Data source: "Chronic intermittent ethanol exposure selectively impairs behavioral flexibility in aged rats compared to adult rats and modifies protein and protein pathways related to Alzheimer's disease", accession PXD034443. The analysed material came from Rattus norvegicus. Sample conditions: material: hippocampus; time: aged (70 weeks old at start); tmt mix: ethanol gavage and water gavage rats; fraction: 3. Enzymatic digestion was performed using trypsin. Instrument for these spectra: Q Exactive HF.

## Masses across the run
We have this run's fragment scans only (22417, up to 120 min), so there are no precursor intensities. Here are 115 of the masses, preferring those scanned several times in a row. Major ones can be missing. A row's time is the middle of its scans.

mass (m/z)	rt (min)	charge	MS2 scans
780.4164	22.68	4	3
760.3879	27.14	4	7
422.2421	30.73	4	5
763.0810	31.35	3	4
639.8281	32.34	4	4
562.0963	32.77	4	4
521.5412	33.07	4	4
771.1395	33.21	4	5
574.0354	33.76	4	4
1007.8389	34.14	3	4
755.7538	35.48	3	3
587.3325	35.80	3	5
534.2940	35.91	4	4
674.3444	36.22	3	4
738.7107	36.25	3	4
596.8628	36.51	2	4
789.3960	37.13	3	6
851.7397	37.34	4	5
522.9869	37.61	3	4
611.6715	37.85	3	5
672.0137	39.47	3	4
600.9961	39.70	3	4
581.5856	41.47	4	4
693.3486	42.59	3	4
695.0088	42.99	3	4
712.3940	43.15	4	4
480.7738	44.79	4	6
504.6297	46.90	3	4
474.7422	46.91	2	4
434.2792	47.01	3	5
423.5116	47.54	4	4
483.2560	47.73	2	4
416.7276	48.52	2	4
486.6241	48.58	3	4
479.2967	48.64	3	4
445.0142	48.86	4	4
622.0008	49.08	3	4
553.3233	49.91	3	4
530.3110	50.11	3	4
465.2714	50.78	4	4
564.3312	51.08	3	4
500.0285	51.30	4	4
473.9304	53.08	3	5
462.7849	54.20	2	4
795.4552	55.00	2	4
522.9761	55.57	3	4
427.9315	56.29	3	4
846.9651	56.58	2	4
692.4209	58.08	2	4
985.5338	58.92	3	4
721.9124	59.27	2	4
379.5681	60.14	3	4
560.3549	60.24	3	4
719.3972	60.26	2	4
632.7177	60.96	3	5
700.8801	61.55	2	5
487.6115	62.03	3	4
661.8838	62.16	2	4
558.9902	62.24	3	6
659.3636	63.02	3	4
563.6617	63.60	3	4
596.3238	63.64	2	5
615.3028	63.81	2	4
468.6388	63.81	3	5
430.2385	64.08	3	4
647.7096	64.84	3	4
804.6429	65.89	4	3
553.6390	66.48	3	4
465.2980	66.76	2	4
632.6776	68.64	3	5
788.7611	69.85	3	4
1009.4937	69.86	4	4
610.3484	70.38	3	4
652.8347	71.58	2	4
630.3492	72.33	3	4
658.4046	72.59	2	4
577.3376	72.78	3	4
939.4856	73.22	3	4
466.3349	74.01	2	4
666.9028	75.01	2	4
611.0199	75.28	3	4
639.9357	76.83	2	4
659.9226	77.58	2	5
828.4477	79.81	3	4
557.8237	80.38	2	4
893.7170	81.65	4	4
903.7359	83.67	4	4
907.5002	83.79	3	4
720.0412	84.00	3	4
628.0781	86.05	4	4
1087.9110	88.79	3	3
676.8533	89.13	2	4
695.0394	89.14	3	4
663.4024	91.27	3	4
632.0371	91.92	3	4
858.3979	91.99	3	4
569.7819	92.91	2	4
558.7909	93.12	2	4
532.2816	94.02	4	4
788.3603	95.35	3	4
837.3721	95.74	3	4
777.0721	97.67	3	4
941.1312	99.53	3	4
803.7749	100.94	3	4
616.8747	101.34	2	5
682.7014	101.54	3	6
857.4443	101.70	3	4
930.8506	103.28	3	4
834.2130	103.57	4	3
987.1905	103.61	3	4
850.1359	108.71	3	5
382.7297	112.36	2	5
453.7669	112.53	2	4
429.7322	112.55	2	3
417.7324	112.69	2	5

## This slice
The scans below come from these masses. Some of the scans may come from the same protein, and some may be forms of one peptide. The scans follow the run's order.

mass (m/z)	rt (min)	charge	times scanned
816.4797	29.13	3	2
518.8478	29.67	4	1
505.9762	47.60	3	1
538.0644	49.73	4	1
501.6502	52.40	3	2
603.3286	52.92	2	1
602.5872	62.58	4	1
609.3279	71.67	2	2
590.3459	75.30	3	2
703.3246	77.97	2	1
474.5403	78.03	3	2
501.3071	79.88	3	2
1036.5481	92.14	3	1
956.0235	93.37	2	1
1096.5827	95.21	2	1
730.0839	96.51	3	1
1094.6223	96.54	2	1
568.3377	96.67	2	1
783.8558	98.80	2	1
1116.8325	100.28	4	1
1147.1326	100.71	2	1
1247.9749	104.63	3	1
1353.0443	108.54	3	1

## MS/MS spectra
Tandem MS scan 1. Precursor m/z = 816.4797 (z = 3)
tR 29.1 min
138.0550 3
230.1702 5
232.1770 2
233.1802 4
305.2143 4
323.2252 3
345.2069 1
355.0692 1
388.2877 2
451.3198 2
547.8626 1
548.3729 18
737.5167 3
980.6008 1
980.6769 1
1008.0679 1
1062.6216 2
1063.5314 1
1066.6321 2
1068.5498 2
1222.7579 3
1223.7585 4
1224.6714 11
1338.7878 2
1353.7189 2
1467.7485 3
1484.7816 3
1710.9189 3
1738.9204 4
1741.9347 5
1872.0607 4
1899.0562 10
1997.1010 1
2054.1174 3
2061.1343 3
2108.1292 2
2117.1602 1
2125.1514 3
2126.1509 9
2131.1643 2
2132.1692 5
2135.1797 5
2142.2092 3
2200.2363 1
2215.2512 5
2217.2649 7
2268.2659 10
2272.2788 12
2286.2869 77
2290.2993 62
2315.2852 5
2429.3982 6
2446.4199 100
Assigned peaks:
  305.2143 cleaved tag
  451.3198 y1
  547.8626 y4(2+)
  548.3729 y2
  737.5167 b1
  980.6008 b3
  980.6769 y3
  1223.7585 y5
  1224.6714 b5
  1338.7878 y6
  1353.7189 b6
  1467.7485 b7
  1710.9189 y9
  1997.1010 b9
First choice: (tmtpro)-K(tmtpro)NEEDENK(tmtpro)PK(tmtpro)
How sure: 0.90

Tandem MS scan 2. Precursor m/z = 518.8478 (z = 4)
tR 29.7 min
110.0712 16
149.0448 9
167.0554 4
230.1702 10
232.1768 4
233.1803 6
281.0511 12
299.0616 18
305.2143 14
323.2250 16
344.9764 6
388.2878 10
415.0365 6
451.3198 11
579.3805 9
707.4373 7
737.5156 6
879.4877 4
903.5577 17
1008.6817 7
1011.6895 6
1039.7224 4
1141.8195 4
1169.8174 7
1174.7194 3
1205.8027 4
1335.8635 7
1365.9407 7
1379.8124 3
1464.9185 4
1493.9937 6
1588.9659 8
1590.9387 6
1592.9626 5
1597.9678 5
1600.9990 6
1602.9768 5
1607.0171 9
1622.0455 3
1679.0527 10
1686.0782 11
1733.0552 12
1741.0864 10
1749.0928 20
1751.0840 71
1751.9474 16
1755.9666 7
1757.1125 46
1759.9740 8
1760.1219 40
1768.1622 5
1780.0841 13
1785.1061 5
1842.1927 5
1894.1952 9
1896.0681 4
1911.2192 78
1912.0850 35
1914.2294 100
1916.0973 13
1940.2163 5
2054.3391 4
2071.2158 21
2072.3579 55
Assigned peaks:
  305.2143 cleaved tag
  451.3198 y1
  579.3805 y2
  707.4373 y3
  737.5156 b1
  903.5577 y5
  1141.8195 a2
  1169.8174 b2
  1335.8635 y6
  1365.9407 b4
  1493.9937 b5
  1622.0455 b6
  2072.3579 parent
First choice: (tmtpro)-K(tmtpro)K(tmtpro)PVQQK(tmtpro)
How sure: 0.90

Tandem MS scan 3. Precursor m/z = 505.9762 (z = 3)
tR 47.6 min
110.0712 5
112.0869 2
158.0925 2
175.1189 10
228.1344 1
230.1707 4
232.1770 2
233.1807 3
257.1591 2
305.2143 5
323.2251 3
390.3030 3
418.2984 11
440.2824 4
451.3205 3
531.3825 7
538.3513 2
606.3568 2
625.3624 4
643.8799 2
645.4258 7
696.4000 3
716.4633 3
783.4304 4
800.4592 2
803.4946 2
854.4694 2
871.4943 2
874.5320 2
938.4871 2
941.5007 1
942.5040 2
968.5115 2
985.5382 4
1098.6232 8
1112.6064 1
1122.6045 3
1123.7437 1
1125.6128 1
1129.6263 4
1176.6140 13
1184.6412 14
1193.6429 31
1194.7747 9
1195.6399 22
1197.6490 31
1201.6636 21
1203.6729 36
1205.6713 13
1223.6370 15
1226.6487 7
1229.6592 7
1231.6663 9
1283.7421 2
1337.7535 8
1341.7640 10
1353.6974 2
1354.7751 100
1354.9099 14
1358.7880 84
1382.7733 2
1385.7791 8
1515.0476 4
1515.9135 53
Assigned peaks:
  112.0869 imm(R-NH3)
  158.0925 y1-NH3
  175.1189 y1
  257.1591 y2-NH3
  305.2143 cleaved tag
  390.3030 a1
  418.2984 b1
  531.3825 b2
  645.4258 b3
  716.4633 b4
  783.4304 y6-NH3
  800.4592 y6
  854.4694 y7-NH3
  871.4943 y7
  968.5115 y8-NH3
  985.5382 y8
  1098.6232 y9
  1515.9135 parent
First choice: (tmtpro)-ILNARC(cam)PLVR
How sure: 0.90

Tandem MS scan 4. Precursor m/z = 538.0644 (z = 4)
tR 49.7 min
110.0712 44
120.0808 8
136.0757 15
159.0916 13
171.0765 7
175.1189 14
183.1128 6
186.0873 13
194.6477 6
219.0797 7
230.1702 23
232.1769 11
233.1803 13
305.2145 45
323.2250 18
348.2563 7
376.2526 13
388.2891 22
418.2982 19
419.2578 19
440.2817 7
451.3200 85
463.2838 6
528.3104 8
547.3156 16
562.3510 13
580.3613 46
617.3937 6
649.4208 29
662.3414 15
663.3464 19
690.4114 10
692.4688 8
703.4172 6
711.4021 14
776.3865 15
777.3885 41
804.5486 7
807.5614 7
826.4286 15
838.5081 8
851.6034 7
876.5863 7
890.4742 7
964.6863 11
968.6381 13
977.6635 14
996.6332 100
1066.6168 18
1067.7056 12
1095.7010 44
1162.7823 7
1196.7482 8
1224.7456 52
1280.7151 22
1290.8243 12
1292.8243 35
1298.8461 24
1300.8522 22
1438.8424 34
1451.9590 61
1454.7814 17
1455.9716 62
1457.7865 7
Assigned peaks:
  305.2145 cleaved tag
  348.2563 a1
  376.2526 b1
  451.3200 y1
  463.2838 b2
  562.3510 y2-H2O
  580.3613 y2
  711.4021 y3
  826.4286 y4
  968.6381 a4
  996.6332 b4
  1067.7056 a5
  1095.7010 b5
  1196.7482 a6
  1224.7456 b6
  1438.8424 b8
First choice: (tmtpro)-ASTK(tmtpro)VEVDMEK(tmtpro)
How sure: 0.99

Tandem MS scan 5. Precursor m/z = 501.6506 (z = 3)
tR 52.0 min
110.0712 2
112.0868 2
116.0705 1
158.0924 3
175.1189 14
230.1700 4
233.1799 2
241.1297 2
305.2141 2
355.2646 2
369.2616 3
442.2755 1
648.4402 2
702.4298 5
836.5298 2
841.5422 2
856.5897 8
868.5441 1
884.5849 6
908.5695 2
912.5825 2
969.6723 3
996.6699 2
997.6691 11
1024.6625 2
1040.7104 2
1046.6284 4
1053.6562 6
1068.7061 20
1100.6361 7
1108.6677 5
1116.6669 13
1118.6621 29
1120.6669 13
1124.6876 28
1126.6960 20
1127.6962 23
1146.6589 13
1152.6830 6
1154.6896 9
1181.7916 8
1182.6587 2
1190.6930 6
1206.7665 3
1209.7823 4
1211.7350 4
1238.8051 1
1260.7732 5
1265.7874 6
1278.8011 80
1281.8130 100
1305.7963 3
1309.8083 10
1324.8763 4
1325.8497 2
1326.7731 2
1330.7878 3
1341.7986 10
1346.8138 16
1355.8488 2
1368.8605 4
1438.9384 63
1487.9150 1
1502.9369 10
Assigned peaks:
  112.0868 imm(R-NH3)
  158.0924 y1-NH3
  175.1189 y1
  305.2141 cleaved tag
  369.2616 b1(2+)
  442.2755 y4-CH4SO
  702.4298 y6-CH4SO
  856.5897 a2
  884.5849 b2
  969.6723 a3
  997.6691 b3
  1040.7104 a4
  1068.7061 b4
  1181.7916 b5
  1502.9369 parent
First choice: (tmtpro)-K(tmtpro)FLALM(ox)R
How sure: 0.90

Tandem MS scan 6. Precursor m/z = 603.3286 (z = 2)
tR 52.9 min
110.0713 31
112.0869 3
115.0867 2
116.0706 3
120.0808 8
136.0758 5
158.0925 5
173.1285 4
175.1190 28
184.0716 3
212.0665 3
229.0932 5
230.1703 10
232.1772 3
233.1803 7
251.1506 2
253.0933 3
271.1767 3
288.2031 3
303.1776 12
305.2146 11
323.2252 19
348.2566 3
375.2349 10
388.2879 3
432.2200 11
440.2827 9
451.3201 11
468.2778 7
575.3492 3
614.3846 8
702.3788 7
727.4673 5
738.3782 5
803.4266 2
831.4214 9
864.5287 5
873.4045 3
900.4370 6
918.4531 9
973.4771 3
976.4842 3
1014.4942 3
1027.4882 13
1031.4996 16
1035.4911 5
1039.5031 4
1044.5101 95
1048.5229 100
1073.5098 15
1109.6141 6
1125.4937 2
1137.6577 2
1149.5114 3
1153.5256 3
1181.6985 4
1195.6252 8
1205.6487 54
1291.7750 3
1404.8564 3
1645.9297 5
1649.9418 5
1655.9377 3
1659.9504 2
Assigned peaks:
  112.0869 imm(R-NH3)
  120.0808 imm(F)
  136.0758 imm(Y)
  158.0925 y1-NH3
  175.1190 y1
  271.1767 y2-NH3
  288.2031 y2
  305.2146 cleaved tag
  375.2349 y3
  440.2827 a1
  468.2778 b1
  702.3788 b3
  738.3782 y6
  803.4266 a4
  831.4214 b4
  900.4370 b5-H2O
  918.4531 b5
  1205.6487 parent
First choice: (tmtpro)-YSFESIR
How sure: 0.99

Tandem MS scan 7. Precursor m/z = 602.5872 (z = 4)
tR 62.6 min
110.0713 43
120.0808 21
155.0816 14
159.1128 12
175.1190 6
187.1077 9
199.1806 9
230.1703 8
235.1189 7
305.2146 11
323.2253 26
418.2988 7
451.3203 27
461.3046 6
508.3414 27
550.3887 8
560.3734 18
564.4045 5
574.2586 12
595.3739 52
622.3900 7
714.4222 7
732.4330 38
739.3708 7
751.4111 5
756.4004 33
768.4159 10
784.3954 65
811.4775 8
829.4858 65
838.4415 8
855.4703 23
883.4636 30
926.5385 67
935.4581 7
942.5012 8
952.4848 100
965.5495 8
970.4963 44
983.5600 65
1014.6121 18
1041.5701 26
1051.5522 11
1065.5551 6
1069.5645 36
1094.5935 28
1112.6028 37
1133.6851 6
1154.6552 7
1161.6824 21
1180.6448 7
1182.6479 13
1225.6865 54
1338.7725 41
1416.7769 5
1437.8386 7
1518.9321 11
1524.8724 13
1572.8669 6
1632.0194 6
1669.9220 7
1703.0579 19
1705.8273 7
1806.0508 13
Assigned peaks:
  110.0713 imm(H)
  155.0816 internal-GP
  159.1128 internal-VS-CO
  187.1077 internal-VS
  235.1189 internal-PH
  305.2146 cleaved tag
  451.3203 y1
  508.3414 y2
  574.2586 b5
  595.3739 y3
  714.4222 y4-H2O
  732.4330 y4
  756.4004 a7
  784.3954 b7
  811.4775 y5-H2O
  829.4858 y5
  855.4703 a8
  883.4636 b8
  926.5385 y6
  942.5012 a9
  952.4848 b9-H2O
  965.5495 y7-H2O
  970.4963 b9
  983.5600 y7
  1041.5701 a10
  1051.5522 b10-H2O
  1069.5645 b10
  1094.5935 y8-H2O
  1112.6028 y8
  1154.6552 a11
  1182.6479 b11
  1225.6865 y9
  1338.7725 y10
  1437.8386 y11
  1524.8724 y12
First choice: NSDRTPLVSVLLEGPPHSGK(tmtpro)
How sure: 0.99

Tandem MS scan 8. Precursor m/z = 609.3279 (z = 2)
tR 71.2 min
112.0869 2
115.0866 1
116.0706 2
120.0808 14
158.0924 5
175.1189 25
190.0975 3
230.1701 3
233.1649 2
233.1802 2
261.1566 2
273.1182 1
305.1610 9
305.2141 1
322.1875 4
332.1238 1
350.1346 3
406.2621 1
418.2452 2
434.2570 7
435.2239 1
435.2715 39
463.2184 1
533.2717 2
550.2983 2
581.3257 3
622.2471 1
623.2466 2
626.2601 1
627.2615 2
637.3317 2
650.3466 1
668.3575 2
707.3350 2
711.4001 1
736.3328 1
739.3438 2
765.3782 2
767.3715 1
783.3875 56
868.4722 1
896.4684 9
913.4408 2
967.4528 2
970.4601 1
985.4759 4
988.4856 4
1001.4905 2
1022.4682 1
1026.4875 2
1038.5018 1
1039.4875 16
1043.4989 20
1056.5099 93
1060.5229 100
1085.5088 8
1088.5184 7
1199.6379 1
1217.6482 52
Assigned peaks:
  112.0869 imm(R-NH3)
  120.0808 imm(F)
  158.0924 y1-NH3
  175.1189 y1
  305.1610 y2-NH3
  305.2141 cleaved tag
  322.1875 y2
  332.1238 internal-FSD-H2O
  350.1346 internal-FSD
  406.2621 a1
  418.2452 y3-NH3
  434.2570 b1
  435.2715 y3
  463.2184 internal-FSDI
  533.2717 y4-NH3
  550.2983 y4
  581.3257 b2
  637.3317 y5
  650.3466 b3-H2O
  668.3575 b3
  765.3782 b4-H2O
  767.3715 y6-NH3
  783.3875 b4
  868.4722 a5
  896.4684 b5
  1217.6482 parent
First choice: (tmtpro)-EFSDIFR
How sure: 0.99

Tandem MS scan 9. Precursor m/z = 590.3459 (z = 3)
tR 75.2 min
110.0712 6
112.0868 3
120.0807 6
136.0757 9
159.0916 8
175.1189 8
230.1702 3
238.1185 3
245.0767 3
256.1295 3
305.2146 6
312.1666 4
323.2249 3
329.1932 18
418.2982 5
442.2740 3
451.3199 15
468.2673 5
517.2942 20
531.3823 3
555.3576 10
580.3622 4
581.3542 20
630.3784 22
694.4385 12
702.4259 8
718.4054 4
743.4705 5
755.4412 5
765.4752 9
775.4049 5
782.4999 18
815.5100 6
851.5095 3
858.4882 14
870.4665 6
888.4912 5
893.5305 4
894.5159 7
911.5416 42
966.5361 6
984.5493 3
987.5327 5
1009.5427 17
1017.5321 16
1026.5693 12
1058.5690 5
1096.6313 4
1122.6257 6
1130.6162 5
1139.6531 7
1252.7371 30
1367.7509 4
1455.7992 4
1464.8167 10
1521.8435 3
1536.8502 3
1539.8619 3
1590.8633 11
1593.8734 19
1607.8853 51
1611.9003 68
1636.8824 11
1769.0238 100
Assigned peaks:
  112.0868 imm(R-NH3)
  175.1189 y1
  305.2146 cleaved tag
  312.1666 y3-NH3
  329.1932 y3
  468.2673 y4-NH3
  517.2942 b2
  581.3542 y5-NH3
  630.3784 b3
  694.4385 y6-NH3
  765.4752 y7-NH3
  782.4999 y7
  858.4882 b5
  893.5305 y8-H2O
  894.5159 y8-NH3
  911.5416 y8
  987.5327 b6
  1009.5427 y9-NH3
  1026.5693 y9
  1058.5690 b7
  1122.6257 y10-NH3
  1139.6531 y10
  1252.7371 y11
  1769.0238 parent
First choice: (tmtpro)-PDLIDEALLRPGR
How sure: 0.99

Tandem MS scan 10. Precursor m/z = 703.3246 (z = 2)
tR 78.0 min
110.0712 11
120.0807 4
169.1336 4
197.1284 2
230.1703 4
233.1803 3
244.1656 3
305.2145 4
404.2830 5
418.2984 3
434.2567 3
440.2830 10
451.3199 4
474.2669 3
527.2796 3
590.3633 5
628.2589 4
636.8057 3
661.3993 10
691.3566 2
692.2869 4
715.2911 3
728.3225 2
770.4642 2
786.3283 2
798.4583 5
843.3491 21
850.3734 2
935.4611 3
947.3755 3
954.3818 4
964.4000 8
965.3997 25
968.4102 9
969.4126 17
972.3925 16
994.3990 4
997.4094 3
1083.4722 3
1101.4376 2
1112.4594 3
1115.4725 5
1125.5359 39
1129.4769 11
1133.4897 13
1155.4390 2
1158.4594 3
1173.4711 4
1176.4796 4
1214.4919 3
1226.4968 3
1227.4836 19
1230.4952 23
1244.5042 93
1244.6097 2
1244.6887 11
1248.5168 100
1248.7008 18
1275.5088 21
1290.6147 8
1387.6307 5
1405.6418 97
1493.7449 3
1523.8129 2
Assigned peaks:
  120.0807 imm(F)
  305.2145 cleaved tag
  434.2567 b1
  628.2589 y5
  691.3566 b4
  715.2911 y6
  786.3283 y7
  843.3491 y8
  954.3818 y9-H2O
  972.3925 y9
  1125.5359 b8
  1405.6418 parent
First choice: (tmtpro)-EEGASPLDFD with a sodium ion in place of a proton (+21.982 Da); the site is not settled
How sure: 0.40

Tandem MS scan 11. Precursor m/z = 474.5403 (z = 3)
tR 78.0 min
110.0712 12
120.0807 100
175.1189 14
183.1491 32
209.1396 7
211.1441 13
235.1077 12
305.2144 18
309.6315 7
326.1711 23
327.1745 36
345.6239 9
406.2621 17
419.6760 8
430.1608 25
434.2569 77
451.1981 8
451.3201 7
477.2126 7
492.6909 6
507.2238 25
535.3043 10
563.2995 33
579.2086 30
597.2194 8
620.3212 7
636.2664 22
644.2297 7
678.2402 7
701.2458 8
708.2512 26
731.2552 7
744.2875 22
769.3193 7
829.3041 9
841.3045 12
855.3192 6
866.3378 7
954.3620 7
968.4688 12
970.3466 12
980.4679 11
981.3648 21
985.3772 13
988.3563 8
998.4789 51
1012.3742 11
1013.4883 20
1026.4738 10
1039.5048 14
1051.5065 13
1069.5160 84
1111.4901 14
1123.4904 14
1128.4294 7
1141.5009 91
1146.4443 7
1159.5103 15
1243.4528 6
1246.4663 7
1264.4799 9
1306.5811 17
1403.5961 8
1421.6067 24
Assigned peaks:
  120.0807 imm(F)
  305.2144 cleaved tag
  406.2621 a1
  434.2569 b1
  535.3043 a2
  563.2995 b2
  620.3212 b3
  644.2297 y5
  731.2552 y6
  841.3045 y8-H2O
  970.3466 y9-H2O
  988.3563 y9
  1123.4904 b8-H2O
  1141.5009 b8
  1421.6067 parent
First choice: (tmtpro)-EEGASPLDFD with a calcium ion in place of two protons (+37.947 Da); the site is not settled
How sure: 0.90

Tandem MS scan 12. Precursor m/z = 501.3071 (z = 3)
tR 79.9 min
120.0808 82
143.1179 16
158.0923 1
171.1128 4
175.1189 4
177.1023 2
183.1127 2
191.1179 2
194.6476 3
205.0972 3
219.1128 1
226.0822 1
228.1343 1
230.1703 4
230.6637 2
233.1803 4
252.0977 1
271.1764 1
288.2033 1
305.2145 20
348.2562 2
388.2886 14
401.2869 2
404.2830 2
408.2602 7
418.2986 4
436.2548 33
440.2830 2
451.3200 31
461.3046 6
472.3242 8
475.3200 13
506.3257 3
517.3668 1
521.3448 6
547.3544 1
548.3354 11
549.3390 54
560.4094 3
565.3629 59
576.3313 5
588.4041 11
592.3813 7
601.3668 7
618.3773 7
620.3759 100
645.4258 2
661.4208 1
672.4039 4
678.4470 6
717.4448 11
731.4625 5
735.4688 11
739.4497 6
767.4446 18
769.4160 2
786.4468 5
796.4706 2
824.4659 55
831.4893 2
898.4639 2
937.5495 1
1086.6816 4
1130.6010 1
Assigned peaks:
  120.0808 imm(F)
  143.1179 internal-GL-CO
  171.1128 internal-GL
  177.1023 internal-FG-CO
  191.1179 internal-AF-CO
  205.0972 internal-FG
  219.1128 internal-AF
  228.1343 internal-LN
  305.2145 cleaved tag
  408.2602 a1
  436.2548 b1
  451.3200 y1
  521.3448 a2
  547.3544 y2-H2O
  548.3354 y2-NH3
  549.3390 b2
  565.3629 y2
  592.3813 a3
  620.3759 b3
  661.4208 y3-NH3
  678.4470 y3
  735.4688 y4
  739.4497 a4
  767.4446 b4
  796.4706 a5
  824.4659 b5
  937.5495 b6
First choice: (tmtpro)-MLAFGLNK(tmtpro)
How sure: 0.99

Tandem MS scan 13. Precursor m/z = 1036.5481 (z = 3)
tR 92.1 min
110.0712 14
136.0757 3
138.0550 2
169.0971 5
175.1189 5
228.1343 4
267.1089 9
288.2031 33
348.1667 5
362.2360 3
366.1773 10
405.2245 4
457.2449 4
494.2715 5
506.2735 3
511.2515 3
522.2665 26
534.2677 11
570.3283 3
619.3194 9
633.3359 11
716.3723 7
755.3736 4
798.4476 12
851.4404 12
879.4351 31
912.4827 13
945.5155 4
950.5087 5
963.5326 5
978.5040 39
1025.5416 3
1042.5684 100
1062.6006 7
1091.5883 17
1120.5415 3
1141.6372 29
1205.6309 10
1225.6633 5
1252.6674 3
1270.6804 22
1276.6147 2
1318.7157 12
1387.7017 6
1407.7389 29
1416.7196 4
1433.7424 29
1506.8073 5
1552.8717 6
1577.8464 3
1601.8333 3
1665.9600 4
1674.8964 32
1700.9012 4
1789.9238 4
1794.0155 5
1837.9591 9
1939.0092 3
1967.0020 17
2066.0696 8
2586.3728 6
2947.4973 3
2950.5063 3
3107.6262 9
Assigned peaks:
  110.0712 imm(H)
  136.0757 imm(Y)
  169.0971 internal-PA
  175.1189 y1
  228.1343 internal-IN
  267.1089 internal-HE
  288.2031 y2
  348.1667 internal-VHE-H2O
  362.2360 b1
  366.1773 internal-VHE
  405.2245 internal-PAVH
  457.2449 internal-PPYV
  494.2715 a2
  511.2515 internal-PANID
  522.2665 b2
  534.2677 internal-PAVHE
  570.3283 internal-PPYVI
  619.3194 b3
  633.3359 internal-PAVHEV
  716.3723 b4
  798.4476 y7
  851.4404 a5
  879.4351 b5
  945.5155 y8
  950.5087 a6
  978.5040 b6
  1025.5416 y9-NH3
  1042.5684 y9
  1091.5883 b7
  1141.6372 y10
  1205.6309 b8
  1252.6674 y11-H2O
  1270.6804 y11
  1318.7157 b9
  1407.7389 y12
  1416.7196 b10-NH3
  1433.7424 b10
  1506.8073 y13
  1577.8464 y14
  1601.8333 b12
  1674.8964 y15
  1700.9012 b13
  1789.9238 y16
  1837.9591 b14
  1939.0092 a15
  1967.0020 b15
  2066.0696 b16
  2586.3728 y23
  3107.6262 parent
First choice: (tmtpro)-GC(cam)PPYVINLDPAVHEVPFPANIDIR
How sure: 0.99

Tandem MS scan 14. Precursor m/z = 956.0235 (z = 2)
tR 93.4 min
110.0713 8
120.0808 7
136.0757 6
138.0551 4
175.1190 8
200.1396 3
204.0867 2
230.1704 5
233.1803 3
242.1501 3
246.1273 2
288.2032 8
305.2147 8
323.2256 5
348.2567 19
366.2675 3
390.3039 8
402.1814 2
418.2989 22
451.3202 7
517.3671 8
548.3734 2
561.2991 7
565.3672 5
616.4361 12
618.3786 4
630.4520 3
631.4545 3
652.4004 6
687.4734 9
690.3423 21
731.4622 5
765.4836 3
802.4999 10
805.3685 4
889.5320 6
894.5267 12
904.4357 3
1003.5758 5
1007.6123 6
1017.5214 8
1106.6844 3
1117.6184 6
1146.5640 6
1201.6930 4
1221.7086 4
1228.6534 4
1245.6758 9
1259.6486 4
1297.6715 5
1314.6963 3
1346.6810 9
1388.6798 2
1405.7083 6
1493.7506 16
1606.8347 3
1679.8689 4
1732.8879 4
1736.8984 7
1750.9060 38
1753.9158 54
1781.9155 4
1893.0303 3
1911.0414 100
Assigned peaks:
  120.0808 imm(F)
  175.1190 y1
  288.2032 y2
  305.2147 cleaved tag
  390.3039 a1
  418.2989 b1
  561.2991 y5
  565.3672 b2
  652.4004 b3
  690.3423 y6
  765.4836 b4
  805.3685 y7
  894.5267 b5
  904.4357 y8
  1007.6123 b6
  1017.5214 y9
  1106.6844 b7
  1146.5640 y10
  1221.7086 b8
  1259.6486 y11
  1346.6810 y12
  1493.7506 y13
  1911.0414 parent
First choice: (tmtpro)-LFSIELVDESGEIR
How sure: 0.99

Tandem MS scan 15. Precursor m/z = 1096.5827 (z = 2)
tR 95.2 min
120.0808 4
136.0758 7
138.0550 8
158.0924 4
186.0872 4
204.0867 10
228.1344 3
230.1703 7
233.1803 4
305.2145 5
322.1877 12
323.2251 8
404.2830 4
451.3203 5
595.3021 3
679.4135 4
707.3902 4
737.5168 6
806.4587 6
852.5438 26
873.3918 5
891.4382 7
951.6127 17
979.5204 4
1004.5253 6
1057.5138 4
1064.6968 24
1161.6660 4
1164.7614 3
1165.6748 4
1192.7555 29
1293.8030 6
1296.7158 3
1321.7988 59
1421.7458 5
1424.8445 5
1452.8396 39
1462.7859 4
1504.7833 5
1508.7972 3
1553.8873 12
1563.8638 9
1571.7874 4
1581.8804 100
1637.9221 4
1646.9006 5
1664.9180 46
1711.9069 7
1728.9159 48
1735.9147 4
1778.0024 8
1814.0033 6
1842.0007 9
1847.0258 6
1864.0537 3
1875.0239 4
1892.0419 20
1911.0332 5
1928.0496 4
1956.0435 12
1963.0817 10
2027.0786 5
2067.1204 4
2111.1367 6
Assigned peaks:
  120.0808 imm(F)
  158.0924 internal-NA-CO
  186.0872 internal-NA
  228.1344 internal-LN
  305.2145 cleaved tag
  737.5168 b1
  852.5438 b2
  951.6127 b3
  1064.6968 b4
  1164.7614 a5
  1192.7555 b5
  1293.8030 a6
  1321.7988 b6
  1424.8445 a7
  1452.8396 b7
  1553.8873 a8
  1563.8638 b8-H2O
  1581.8804 b8
  1664.9180 b9-CH4SO
  1728.9159 b9
  1778.0024 b10-CH4SO
  1814.0033 a10
  1842.0007 b10
  1892.0419 b11-CH4SO
  1928.0496 a11
  1956.0435 b11
  1963.0817 b12-CH4SO
  2027.0786 b12
First choice: (tmtpro)-K(tmtpro)DVLQEMEM(ox)LNAF
How sure: 0.99

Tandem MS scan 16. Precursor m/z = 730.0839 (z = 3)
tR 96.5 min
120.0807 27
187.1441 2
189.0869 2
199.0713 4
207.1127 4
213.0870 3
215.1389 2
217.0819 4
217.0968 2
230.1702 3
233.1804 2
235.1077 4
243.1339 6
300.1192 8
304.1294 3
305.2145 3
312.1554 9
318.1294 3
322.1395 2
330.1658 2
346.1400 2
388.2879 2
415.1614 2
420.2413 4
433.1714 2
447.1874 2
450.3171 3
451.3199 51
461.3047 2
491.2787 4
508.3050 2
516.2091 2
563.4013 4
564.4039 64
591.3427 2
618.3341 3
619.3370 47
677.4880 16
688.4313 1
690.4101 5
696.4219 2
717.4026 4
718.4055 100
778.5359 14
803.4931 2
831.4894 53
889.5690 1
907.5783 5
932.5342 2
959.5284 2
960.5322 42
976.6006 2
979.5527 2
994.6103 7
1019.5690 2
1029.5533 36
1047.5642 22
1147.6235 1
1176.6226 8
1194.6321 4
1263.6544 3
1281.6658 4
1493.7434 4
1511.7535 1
Assigned peaks:
  120.0807 imm(F)
  187.1441 internal-TL-CO
  189.0869 internal-ES-CO
  199.0713 internal-ES-H2O
  207.1127 internal-SF-CO
  215.1389 internal-TL
  217.0819 internal-ES
  217.0968 internal-SF-H2O
  235.1077 internal-SF
  243.1339 internal-LE
  300.1192 internal-SET-H2O
  304.1294 internal-SFS-H2O
  305.2145 cleaved tag
  312.1554 internal-LES-H2O
  318.1294 internal-SET
  322.1395 internal-SFS
  330.1658 internal-LES
  420.2413 b1
  451.3199 y1
  491.2787 b2
  564.4039 y2
  591.3427 a3
  619.3370 b3
  677.4880 y3
  690.4101 a4
  718.4055 b4
  778.5359 y4
  803.4931 a5
  831.4894 b5
  889.5690 y5-H2O
  907.5783 y5
  932.5342 a6
  960.5322 b6
  976.6006 y6-H2O
  994.6103 y6
  1019.5690 a7
  1029.5533 b7-H2O
  1047.5642 b7
  1176.6226 b8-H2O
  1194.6321 b8
  1263.6544 b9-H2O
  1281.6658 b9
  1493.7434 b11-H2O
  1511.7535 b11
First choice: (tmtpro)-DAQVLESFSETLLK(tmtpro)
How sure: 0.99

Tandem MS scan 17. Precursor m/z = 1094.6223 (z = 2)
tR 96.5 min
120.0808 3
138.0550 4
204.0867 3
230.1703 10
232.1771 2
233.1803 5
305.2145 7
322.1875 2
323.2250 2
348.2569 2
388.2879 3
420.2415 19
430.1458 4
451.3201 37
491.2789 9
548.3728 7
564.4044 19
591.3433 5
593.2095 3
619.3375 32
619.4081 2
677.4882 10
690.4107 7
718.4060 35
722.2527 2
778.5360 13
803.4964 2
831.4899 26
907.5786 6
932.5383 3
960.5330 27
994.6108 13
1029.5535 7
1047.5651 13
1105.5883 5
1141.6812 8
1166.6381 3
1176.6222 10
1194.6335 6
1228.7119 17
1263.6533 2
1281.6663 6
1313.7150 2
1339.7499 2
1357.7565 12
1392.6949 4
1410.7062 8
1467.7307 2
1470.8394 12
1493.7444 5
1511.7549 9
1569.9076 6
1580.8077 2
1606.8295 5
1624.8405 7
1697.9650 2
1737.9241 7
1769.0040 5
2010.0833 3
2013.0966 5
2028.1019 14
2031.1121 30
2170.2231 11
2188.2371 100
Same neutral mass as scan 16, at another charge and at about the same time. Shared peaks include that scan's b9, b11, y1, y2, y3, y4, y5 and y6.
Assigned peaks:
  120.0808 imm(F)
  305.2145 cleaved tag
  420.2415 b1
  451.3201 y1
  491.2789 b2
  564.4044 y2
  591.3433 a3
  619.3375 b3
  677.4882 y3
  690.4107 a4
  718.4060 b4
  778.5360 y4
  803.4964 a5
  831.4899 b5
  907.5786 y5
  932.5383 a6
  960.5330 b6
  994.6108 y6
  1029.5535 b7-H2O
  1047.5651 b7
  1141.6812 y7
  1166.6381 a8
  1176.6222 b8-H2O
  1194.6335 b8
  1228.7119 y8
  1263.6533 b9-H2O
  1281.6663 b9
  1339.7499 y9-H2O
  1357.7565 y9
  1392.6949 b10-H2O
  1410.7062 b10
  1470.8394 y10
  1493.7444 b11-H2O
  1511.7549 b11
  1569.9076 y11
  1606.8295 b12-H2O
  1624.8405 b12
  1697.9650 y12
  1737.9241 b13
  1769.0040 y13
  2188.2371 parent
First choice: (tmtpro)-DAQVLESFSETLLK(tmtpro)
How sure: 0.99

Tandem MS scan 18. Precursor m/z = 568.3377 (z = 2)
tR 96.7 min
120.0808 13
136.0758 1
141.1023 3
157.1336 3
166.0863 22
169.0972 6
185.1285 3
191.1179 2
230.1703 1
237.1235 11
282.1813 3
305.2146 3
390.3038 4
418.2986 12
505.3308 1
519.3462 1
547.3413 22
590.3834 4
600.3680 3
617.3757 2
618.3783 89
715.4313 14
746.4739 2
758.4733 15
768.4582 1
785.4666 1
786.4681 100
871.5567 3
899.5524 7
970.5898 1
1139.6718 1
Assigned peaks:
  120.0808 imm(F)
  141.1023 internal-AP-CO
  157.1336 internal-AL-CO
  166.0863 y1
  169.0972 internal-AP
  185.1285 internal-AL
  237.1235 y2
  282.1813 internal-PAL
  305.2146 cleaved tag
  390.3038 a1
  418.2986 b1
  519.3462 a2
  547.3413 b2
  590.3834 a3
  600.3680 b3-H2O
  618.3783 b3
  715.4313 b4
  758.4733 a5
  768.4582 b5-H2O
  786.4681 b5
  871.5567 a6
  899.5524 b6
  970.5898 b7
First choice: (tmtpro)-IEAPALAF
How sure: 0.99

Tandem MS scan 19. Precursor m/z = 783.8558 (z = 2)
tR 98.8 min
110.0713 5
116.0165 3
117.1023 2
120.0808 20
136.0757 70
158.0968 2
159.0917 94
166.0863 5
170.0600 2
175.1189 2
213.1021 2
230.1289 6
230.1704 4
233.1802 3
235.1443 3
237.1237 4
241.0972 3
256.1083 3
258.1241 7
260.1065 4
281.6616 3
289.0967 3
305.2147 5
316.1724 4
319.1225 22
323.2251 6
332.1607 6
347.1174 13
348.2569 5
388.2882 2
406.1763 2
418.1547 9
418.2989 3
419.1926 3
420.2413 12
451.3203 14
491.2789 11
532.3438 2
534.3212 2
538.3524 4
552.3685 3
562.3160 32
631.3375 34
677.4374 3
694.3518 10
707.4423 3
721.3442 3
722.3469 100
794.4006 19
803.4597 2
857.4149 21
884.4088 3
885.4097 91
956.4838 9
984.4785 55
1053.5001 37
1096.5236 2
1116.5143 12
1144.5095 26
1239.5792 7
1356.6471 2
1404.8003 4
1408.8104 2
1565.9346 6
Assigned peaks:
  120.0808 imm(F)
  136.0757 imm(Y)
  159.0917 imm(W)
  166.0863 y1
  230.1289 internal-WA-CO
  237.1237 y2
  258.1241 internal-WA
  260.1065 internal-VC(cam)
  305.2147 cleaved tag
  319.1225 internal-C(cam)W-CO
  347.1174 internal-C(cam)W
  418.1547 internal-C(cam)WA
  420.2413 b1
  491.2789 b2
  534.3212 a3
  562.3160 b3
  694.3518 a4
  722.3469 b4
  857.4149 a5
  885.4097 b5
  956.4838 a6
  984.4785 b6
  1116.5143 a7
  1144.5095 b7
First choice: (tmtpro)-DAAC(cam)YVC(cam)WAF
How sure: 0.99

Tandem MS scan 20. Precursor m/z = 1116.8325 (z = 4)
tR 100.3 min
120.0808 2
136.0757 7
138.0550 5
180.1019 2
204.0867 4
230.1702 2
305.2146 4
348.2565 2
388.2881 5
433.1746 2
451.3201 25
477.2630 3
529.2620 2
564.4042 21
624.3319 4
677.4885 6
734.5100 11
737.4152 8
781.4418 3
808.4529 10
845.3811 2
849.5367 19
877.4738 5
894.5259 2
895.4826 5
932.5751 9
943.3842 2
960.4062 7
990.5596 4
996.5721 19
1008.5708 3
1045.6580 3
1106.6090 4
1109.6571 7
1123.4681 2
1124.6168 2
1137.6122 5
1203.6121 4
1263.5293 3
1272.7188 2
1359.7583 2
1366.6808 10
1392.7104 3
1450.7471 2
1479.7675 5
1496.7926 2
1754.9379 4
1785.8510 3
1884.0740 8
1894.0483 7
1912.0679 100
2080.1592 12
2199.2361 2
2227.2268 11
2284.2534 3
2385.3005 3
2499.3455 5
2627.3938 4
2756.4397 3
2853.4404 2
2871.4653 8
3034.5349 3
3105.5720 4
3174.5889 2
Assigned peaks:
  120.0808 imm(F)
  136.0757 imm(Y)
  305.2146 cleaved tag
  433.1746 internal-IM(ox)N(deam)G
  451.3201 y1
  477.2630 b2
  564.4042 y2
  624.3319 b3
  677.4885 y3
  734.5100 y4
  737.4152 b4
  808.4529 b5
  849.5367 y5
  877.4738 b6-H2O
  895.4826 b6
  932.5751 y6-CH4SO
  990.5596 b7-H2O
  996.5721 y6
  1008.5708 b7
  1045.6580 y7-CH4SO
  1109.6571 y7
  1137.6122 b8
  1272.7188 y8
  1359.7583 y9
  1366.6808 b10
  1479.7675 b11
  1884.0740 a12
  1894.0483 b12-H2O
  1912.0679 b12
  2080.1592 b14
  2199.2361 a15
  2227.2268 b15
  2284.2534 b16
  2385.3005 b17
  2499.3455 b18
  2627.3938 b19
  2756.4397 b20
  2853.4404 b21-H2O
  2871.4653 b21
  3034.5349 b22
  3105.5720 b23
  3174.5889 b24-H2O
First choice: (tmtpro)-GDFLASLENDIK(tmtpro)PAFGTNQEDYASYIM(ox)N(deam)GIIK(tmtpro)
How sure: 0.99

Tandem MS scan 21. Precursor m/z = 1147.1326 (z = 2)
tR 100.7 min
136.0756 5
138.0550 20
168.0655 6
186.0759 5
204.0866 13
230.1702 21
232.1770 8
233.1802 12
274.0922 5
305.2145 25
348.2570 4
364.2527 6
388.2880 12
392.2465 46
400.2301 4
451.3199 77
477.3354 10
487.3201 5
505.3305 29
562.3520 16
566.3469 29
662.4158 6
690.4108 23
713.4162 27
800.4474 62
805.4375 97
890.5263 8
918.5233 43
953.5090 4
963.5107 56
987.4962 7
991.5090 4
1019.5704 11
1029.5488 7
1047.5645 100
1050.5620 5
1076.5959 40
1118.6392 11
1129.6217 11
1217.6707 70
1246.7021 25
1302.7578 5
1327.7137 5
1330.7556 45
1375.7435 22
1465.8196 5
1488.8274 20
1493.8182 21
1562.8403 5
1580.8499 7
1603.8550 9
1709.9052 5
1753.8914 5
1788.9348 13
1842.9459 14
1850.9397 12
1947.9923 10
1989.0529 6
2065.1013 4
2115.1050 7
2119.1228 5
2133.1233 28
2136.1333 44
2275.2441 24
Assigned peaks:
  136.0756 imm(Y)
  305.2145 cleaved tag
  364.2527 a1
  392.2465 b1
  451.3199 y1
  477.3354 a2
  487.3201 b2-H2O
  505.3305 b2
  562.3520 b3
  566.3469 y2
  662.4158 a4
  690.4108 b4
  713.4162 y3
  800.4474 y4
  805.4375 b5
  890.5263 a6
  918.5233 b6
  963.5107 y5
  1019.5704 a7
  1029.5488 b7-H2O
  1047.5645 b7
  1076.5959 y6
  1217.6707 b9
  1246.7021 y8
  1302.7578 a10
  1330.7556 b10
  1375.7435 y9
  1465.8196 a11
  1488.8274 y10
  1493.8182 b11
  1562.8403 b12-H2O
  1580.8499 b12
  1603.8550 y11
  1709.9052 b13-H2O
  1788.9348 y13
  1842.9459 b14
First choice: (tmtpro)-SIGQDIEVALYSFDK(tmtpro)
How sure: 0.99

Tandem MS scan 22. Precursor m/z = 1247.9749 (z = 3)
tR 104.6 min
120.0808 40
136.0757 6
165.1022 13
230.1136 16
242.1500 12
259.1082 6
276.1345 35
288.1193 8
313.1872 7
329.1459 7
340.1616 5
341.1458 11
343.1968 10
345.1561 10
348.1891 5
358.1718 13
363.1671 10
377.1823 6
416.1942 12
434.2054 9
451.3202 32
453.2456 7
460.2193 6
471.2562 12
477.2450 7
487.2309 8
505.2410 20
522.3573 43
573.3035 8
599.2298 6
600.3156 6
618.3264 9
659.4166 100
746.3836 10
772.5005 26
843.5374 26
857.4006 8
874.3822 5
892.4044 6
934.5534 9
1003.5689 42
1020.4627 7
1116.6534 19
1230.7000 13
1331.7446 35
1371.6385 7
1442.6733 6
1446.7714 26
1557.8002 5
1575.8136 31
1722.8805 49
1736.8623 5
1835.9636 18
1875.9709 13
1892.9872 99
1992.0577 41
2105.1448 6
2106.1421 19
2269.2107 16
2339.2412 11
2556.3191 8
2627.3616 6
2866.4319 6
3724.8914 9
Assigned peaks:
  120.0808 imm(F)
  136.0757 imm(Y)
  230.1136 internal-SAA
  242.1500 internal-LQ
  259.1082 b2-NH3
  276.1345 b2
  288.1193 internal-EAS
  313.1872 internal-ALQ
  329.1459 internal-QEA
  343.1968 internal-SAAI
  345.1561 b3-H2O
  348.1891 internal-AYL
  358.1718 internal-QSAA
  363.1671 b3
  416.1942 b4-H2O
  434.2054 b4
  451.3202 y1
  477.2450 a5
  487.2309 b5-H2O
  505.2410 b5
  522.3573 y2
  600.3156 b6-H2O
  618.3264 b6
  659.4166 y3
  746.3836 b8
  772.5005 y4
  843.5374 y5
  1003.5689 y6
  1116.6534 y7
  1230.7000 y8
  1331.7446 y9
  1446.7714 y10
  1557.8002 y11-H2O
  1575.8136 y11
  1722.8805 y12
  1835.9636 y13
  1875.9709 y14-NH3
  1892.9872 y14
  1992.0577 y15
  2105.1448 y16
  2339.2412 y18
  2866.4319 y23-NH3
First choice: FQSAAIGALQEASEAYLVGLFEDTNLC(cam)AIHAK(tmtpro)
How sure: 0.99

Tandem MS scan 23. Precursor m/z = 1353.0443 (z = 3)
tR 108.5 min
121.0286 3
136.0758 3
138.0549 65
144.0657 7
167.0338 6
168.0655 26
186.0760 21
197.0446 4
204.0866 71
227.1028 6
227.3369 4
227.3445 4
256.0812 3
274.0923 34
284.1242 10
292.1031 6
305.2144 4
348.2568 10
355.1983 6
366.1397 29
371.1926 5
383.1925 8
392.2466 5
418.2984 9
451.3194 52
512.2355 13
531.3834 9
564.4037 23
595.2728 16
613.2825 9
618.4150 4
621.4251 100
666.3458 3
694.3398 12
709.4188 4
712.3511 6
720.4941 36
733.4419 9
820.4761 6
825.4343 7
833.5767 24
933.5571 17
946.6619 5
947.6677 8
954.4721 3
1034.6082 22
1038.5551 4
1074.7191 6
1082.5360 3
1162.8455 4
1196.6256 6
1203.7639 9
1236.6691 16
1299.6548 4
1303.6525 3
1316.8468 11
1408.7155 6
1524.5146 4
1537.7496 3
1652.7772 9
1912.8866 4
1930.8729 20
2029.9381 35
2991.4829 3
Assigned peaks:
  136.0758 imm(Y)
  227.1028 internal-PE
  284.1242 internal-PEG
  305.2144 cleaved tag
  371.1926 internal-IEQ
  383.1925 internal-VPEG
  418.2984 b1
  451.3194 y1
  512.2355 internal-PEGVE
  531.3834 b2
  564.4037 y2
  613.2825 internal-PEGVET
  618.4150 b3
  621.4251 y3
  720.4941 y4
  733.4419 b4
  820.4761 b5
  833.5767 y5
  933.5571 b6
  946.6619 y6
  1034.6082 b7
  1074.7191 y7
  1203.7639 y8
  1236.6691 b9
  1316.8468 y9
  1408.7155 b11
  1537.7496 b12
  1652.7772 b13
  1930.8729 b15
  2029.9381 b16
First choice: (tmtpro)-LLSDSLTSDGDEDYDVPEGVETVIEQLLVGLK(tmtpro)
How sure: 0.99

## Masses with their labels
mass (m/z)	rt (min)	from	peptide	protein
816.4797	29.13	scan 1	(tmtpro)-K(tmtpro)NEEDENK(tmtpro)PK(tmtpro)	SBF1/SBF2 domain-containing protein (A6IZL7)
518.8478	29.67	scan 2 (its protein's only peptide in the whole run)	(tmtpro)-K(tmtpro)K(tmtpro)PVQQK(tmtpro)	Nolc1 (rests on one peptide)
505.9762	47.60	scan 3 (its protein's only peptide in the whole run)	(tmtpro)-ILNARC(cam)PLVR	Mtpap (rests on one peptide)
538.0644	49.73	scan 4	(tmtpro)-ASTK(tmtpro)VEVDMEK(tmtpro)	Nsf
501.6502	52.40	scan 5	(tmtpro)-K(tmtpro)FLALM(ox)R	Nsf
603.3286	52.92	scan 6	(tmtpro)-YSFESIR	Lrrc8a
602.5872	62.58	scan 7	NSDRTPLVSVLLEGPPHSGK(tmtpro)	Nsf
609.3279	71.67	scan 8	(tmtpro)-EFSDIFR	Nsf
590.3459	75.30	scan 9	(tmtpro)-PDLIDEALLRPGR	Nsf
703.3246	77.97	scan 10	(tmtpro)-EEGASPLDFD with a sodium ion in place of a proton (+21.982 Da) (unlocalised) (only a guess)	Nsf, if the peptide is right
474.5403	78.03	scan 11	(tmtpro)-EEGASPLDFD with a calcium ion in place of two protons (+37.947 Da); the site is not settled	Nsf
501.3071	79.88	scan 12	(tmtpro)-MLAFGLNK(tmtpro)	SBF1/SBF2 domain-containing protein (A6IZL7)
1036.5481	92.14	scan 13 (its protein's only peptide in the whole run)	(tmtpro)-GC(cam)PPYVINLDPAVHEVPFPANIDIR	Gpn1 (rests on one peptide)
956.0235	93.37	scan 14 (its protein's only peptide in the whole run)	(tmtpro)-LFSIELVDESGEIR	Rpa1 (rests on one peptide)
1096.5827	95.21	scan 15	(tmtpro)-K(tmtpro)DVLQEMEM(ox)LNAF	Nsf
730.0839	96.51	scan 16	(tmtpro)-DAQVLESFSETLLK(tmtpro)	Tbcd
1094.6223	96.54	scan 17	(tmtpro)-DAQVLESFSETLLK(tmtpro)	Tbcd
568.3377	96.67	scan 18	(tmtpro)-IEAPALAF	Lrrc8a
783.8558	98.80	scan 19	(tmtpro)-DAAC(cam)YVC(cam)WAF	Tbcd
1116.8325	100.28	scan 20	(tmtpro)-GDFLASLENDIK(tmtpro)PAFGTNQEDYASYIM(ox)N(deam)GIIK(tmtpro)	Nsf
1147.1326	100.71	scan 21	(tmtpro)-SIGQDIEVALYSFDK(tmtpro)	Nsf
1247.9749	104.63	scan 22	FQSAAIGALQEASEAYLVGLFEDTNLC(cam)AIHAK(tmtpro)	H3-3b
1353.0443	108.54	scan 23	(tmtpro)-LLSDSLTSDGDEDYDVPEGVETVIEQLLVGLK(tmtpro)	Tbcd

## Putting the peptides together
- Scans 1 and 12: 2 peptides of SBF1/SBF2 domain-containing protein (6430548M08Rikl, A6IZL7). These scans cover residues 255-264 and 366-373 of its 407 residues.
- Scans 4, 5, 7, 8, 9, 11, 15, 20 and 21: 9 peptides of Vesicle-fusing ATPase (Nsf, Q9QUL6). These scans cover residues 73-87, 226-232, 376-388, 459-469, 478-509, 530-549, 649-661 and 728-744 of its 744 residues. Scan 10 may belong here too.
- Scans 6 and 18: 2 peptides of Volume-regulated anion channel subunit LRRC8A (Lrrc8a, Q4V8I7). These scans cover residues 351-357 and 483-490 of its 810 residues.
- Scans 16, 17, 19 and 23: 3 peptides of Tubulin-specific chaperone D (Tbcd, A0A8I5ZJB6). These scans cover residues 341-372, 467-476 and 1017-1030 of its 1208 residues.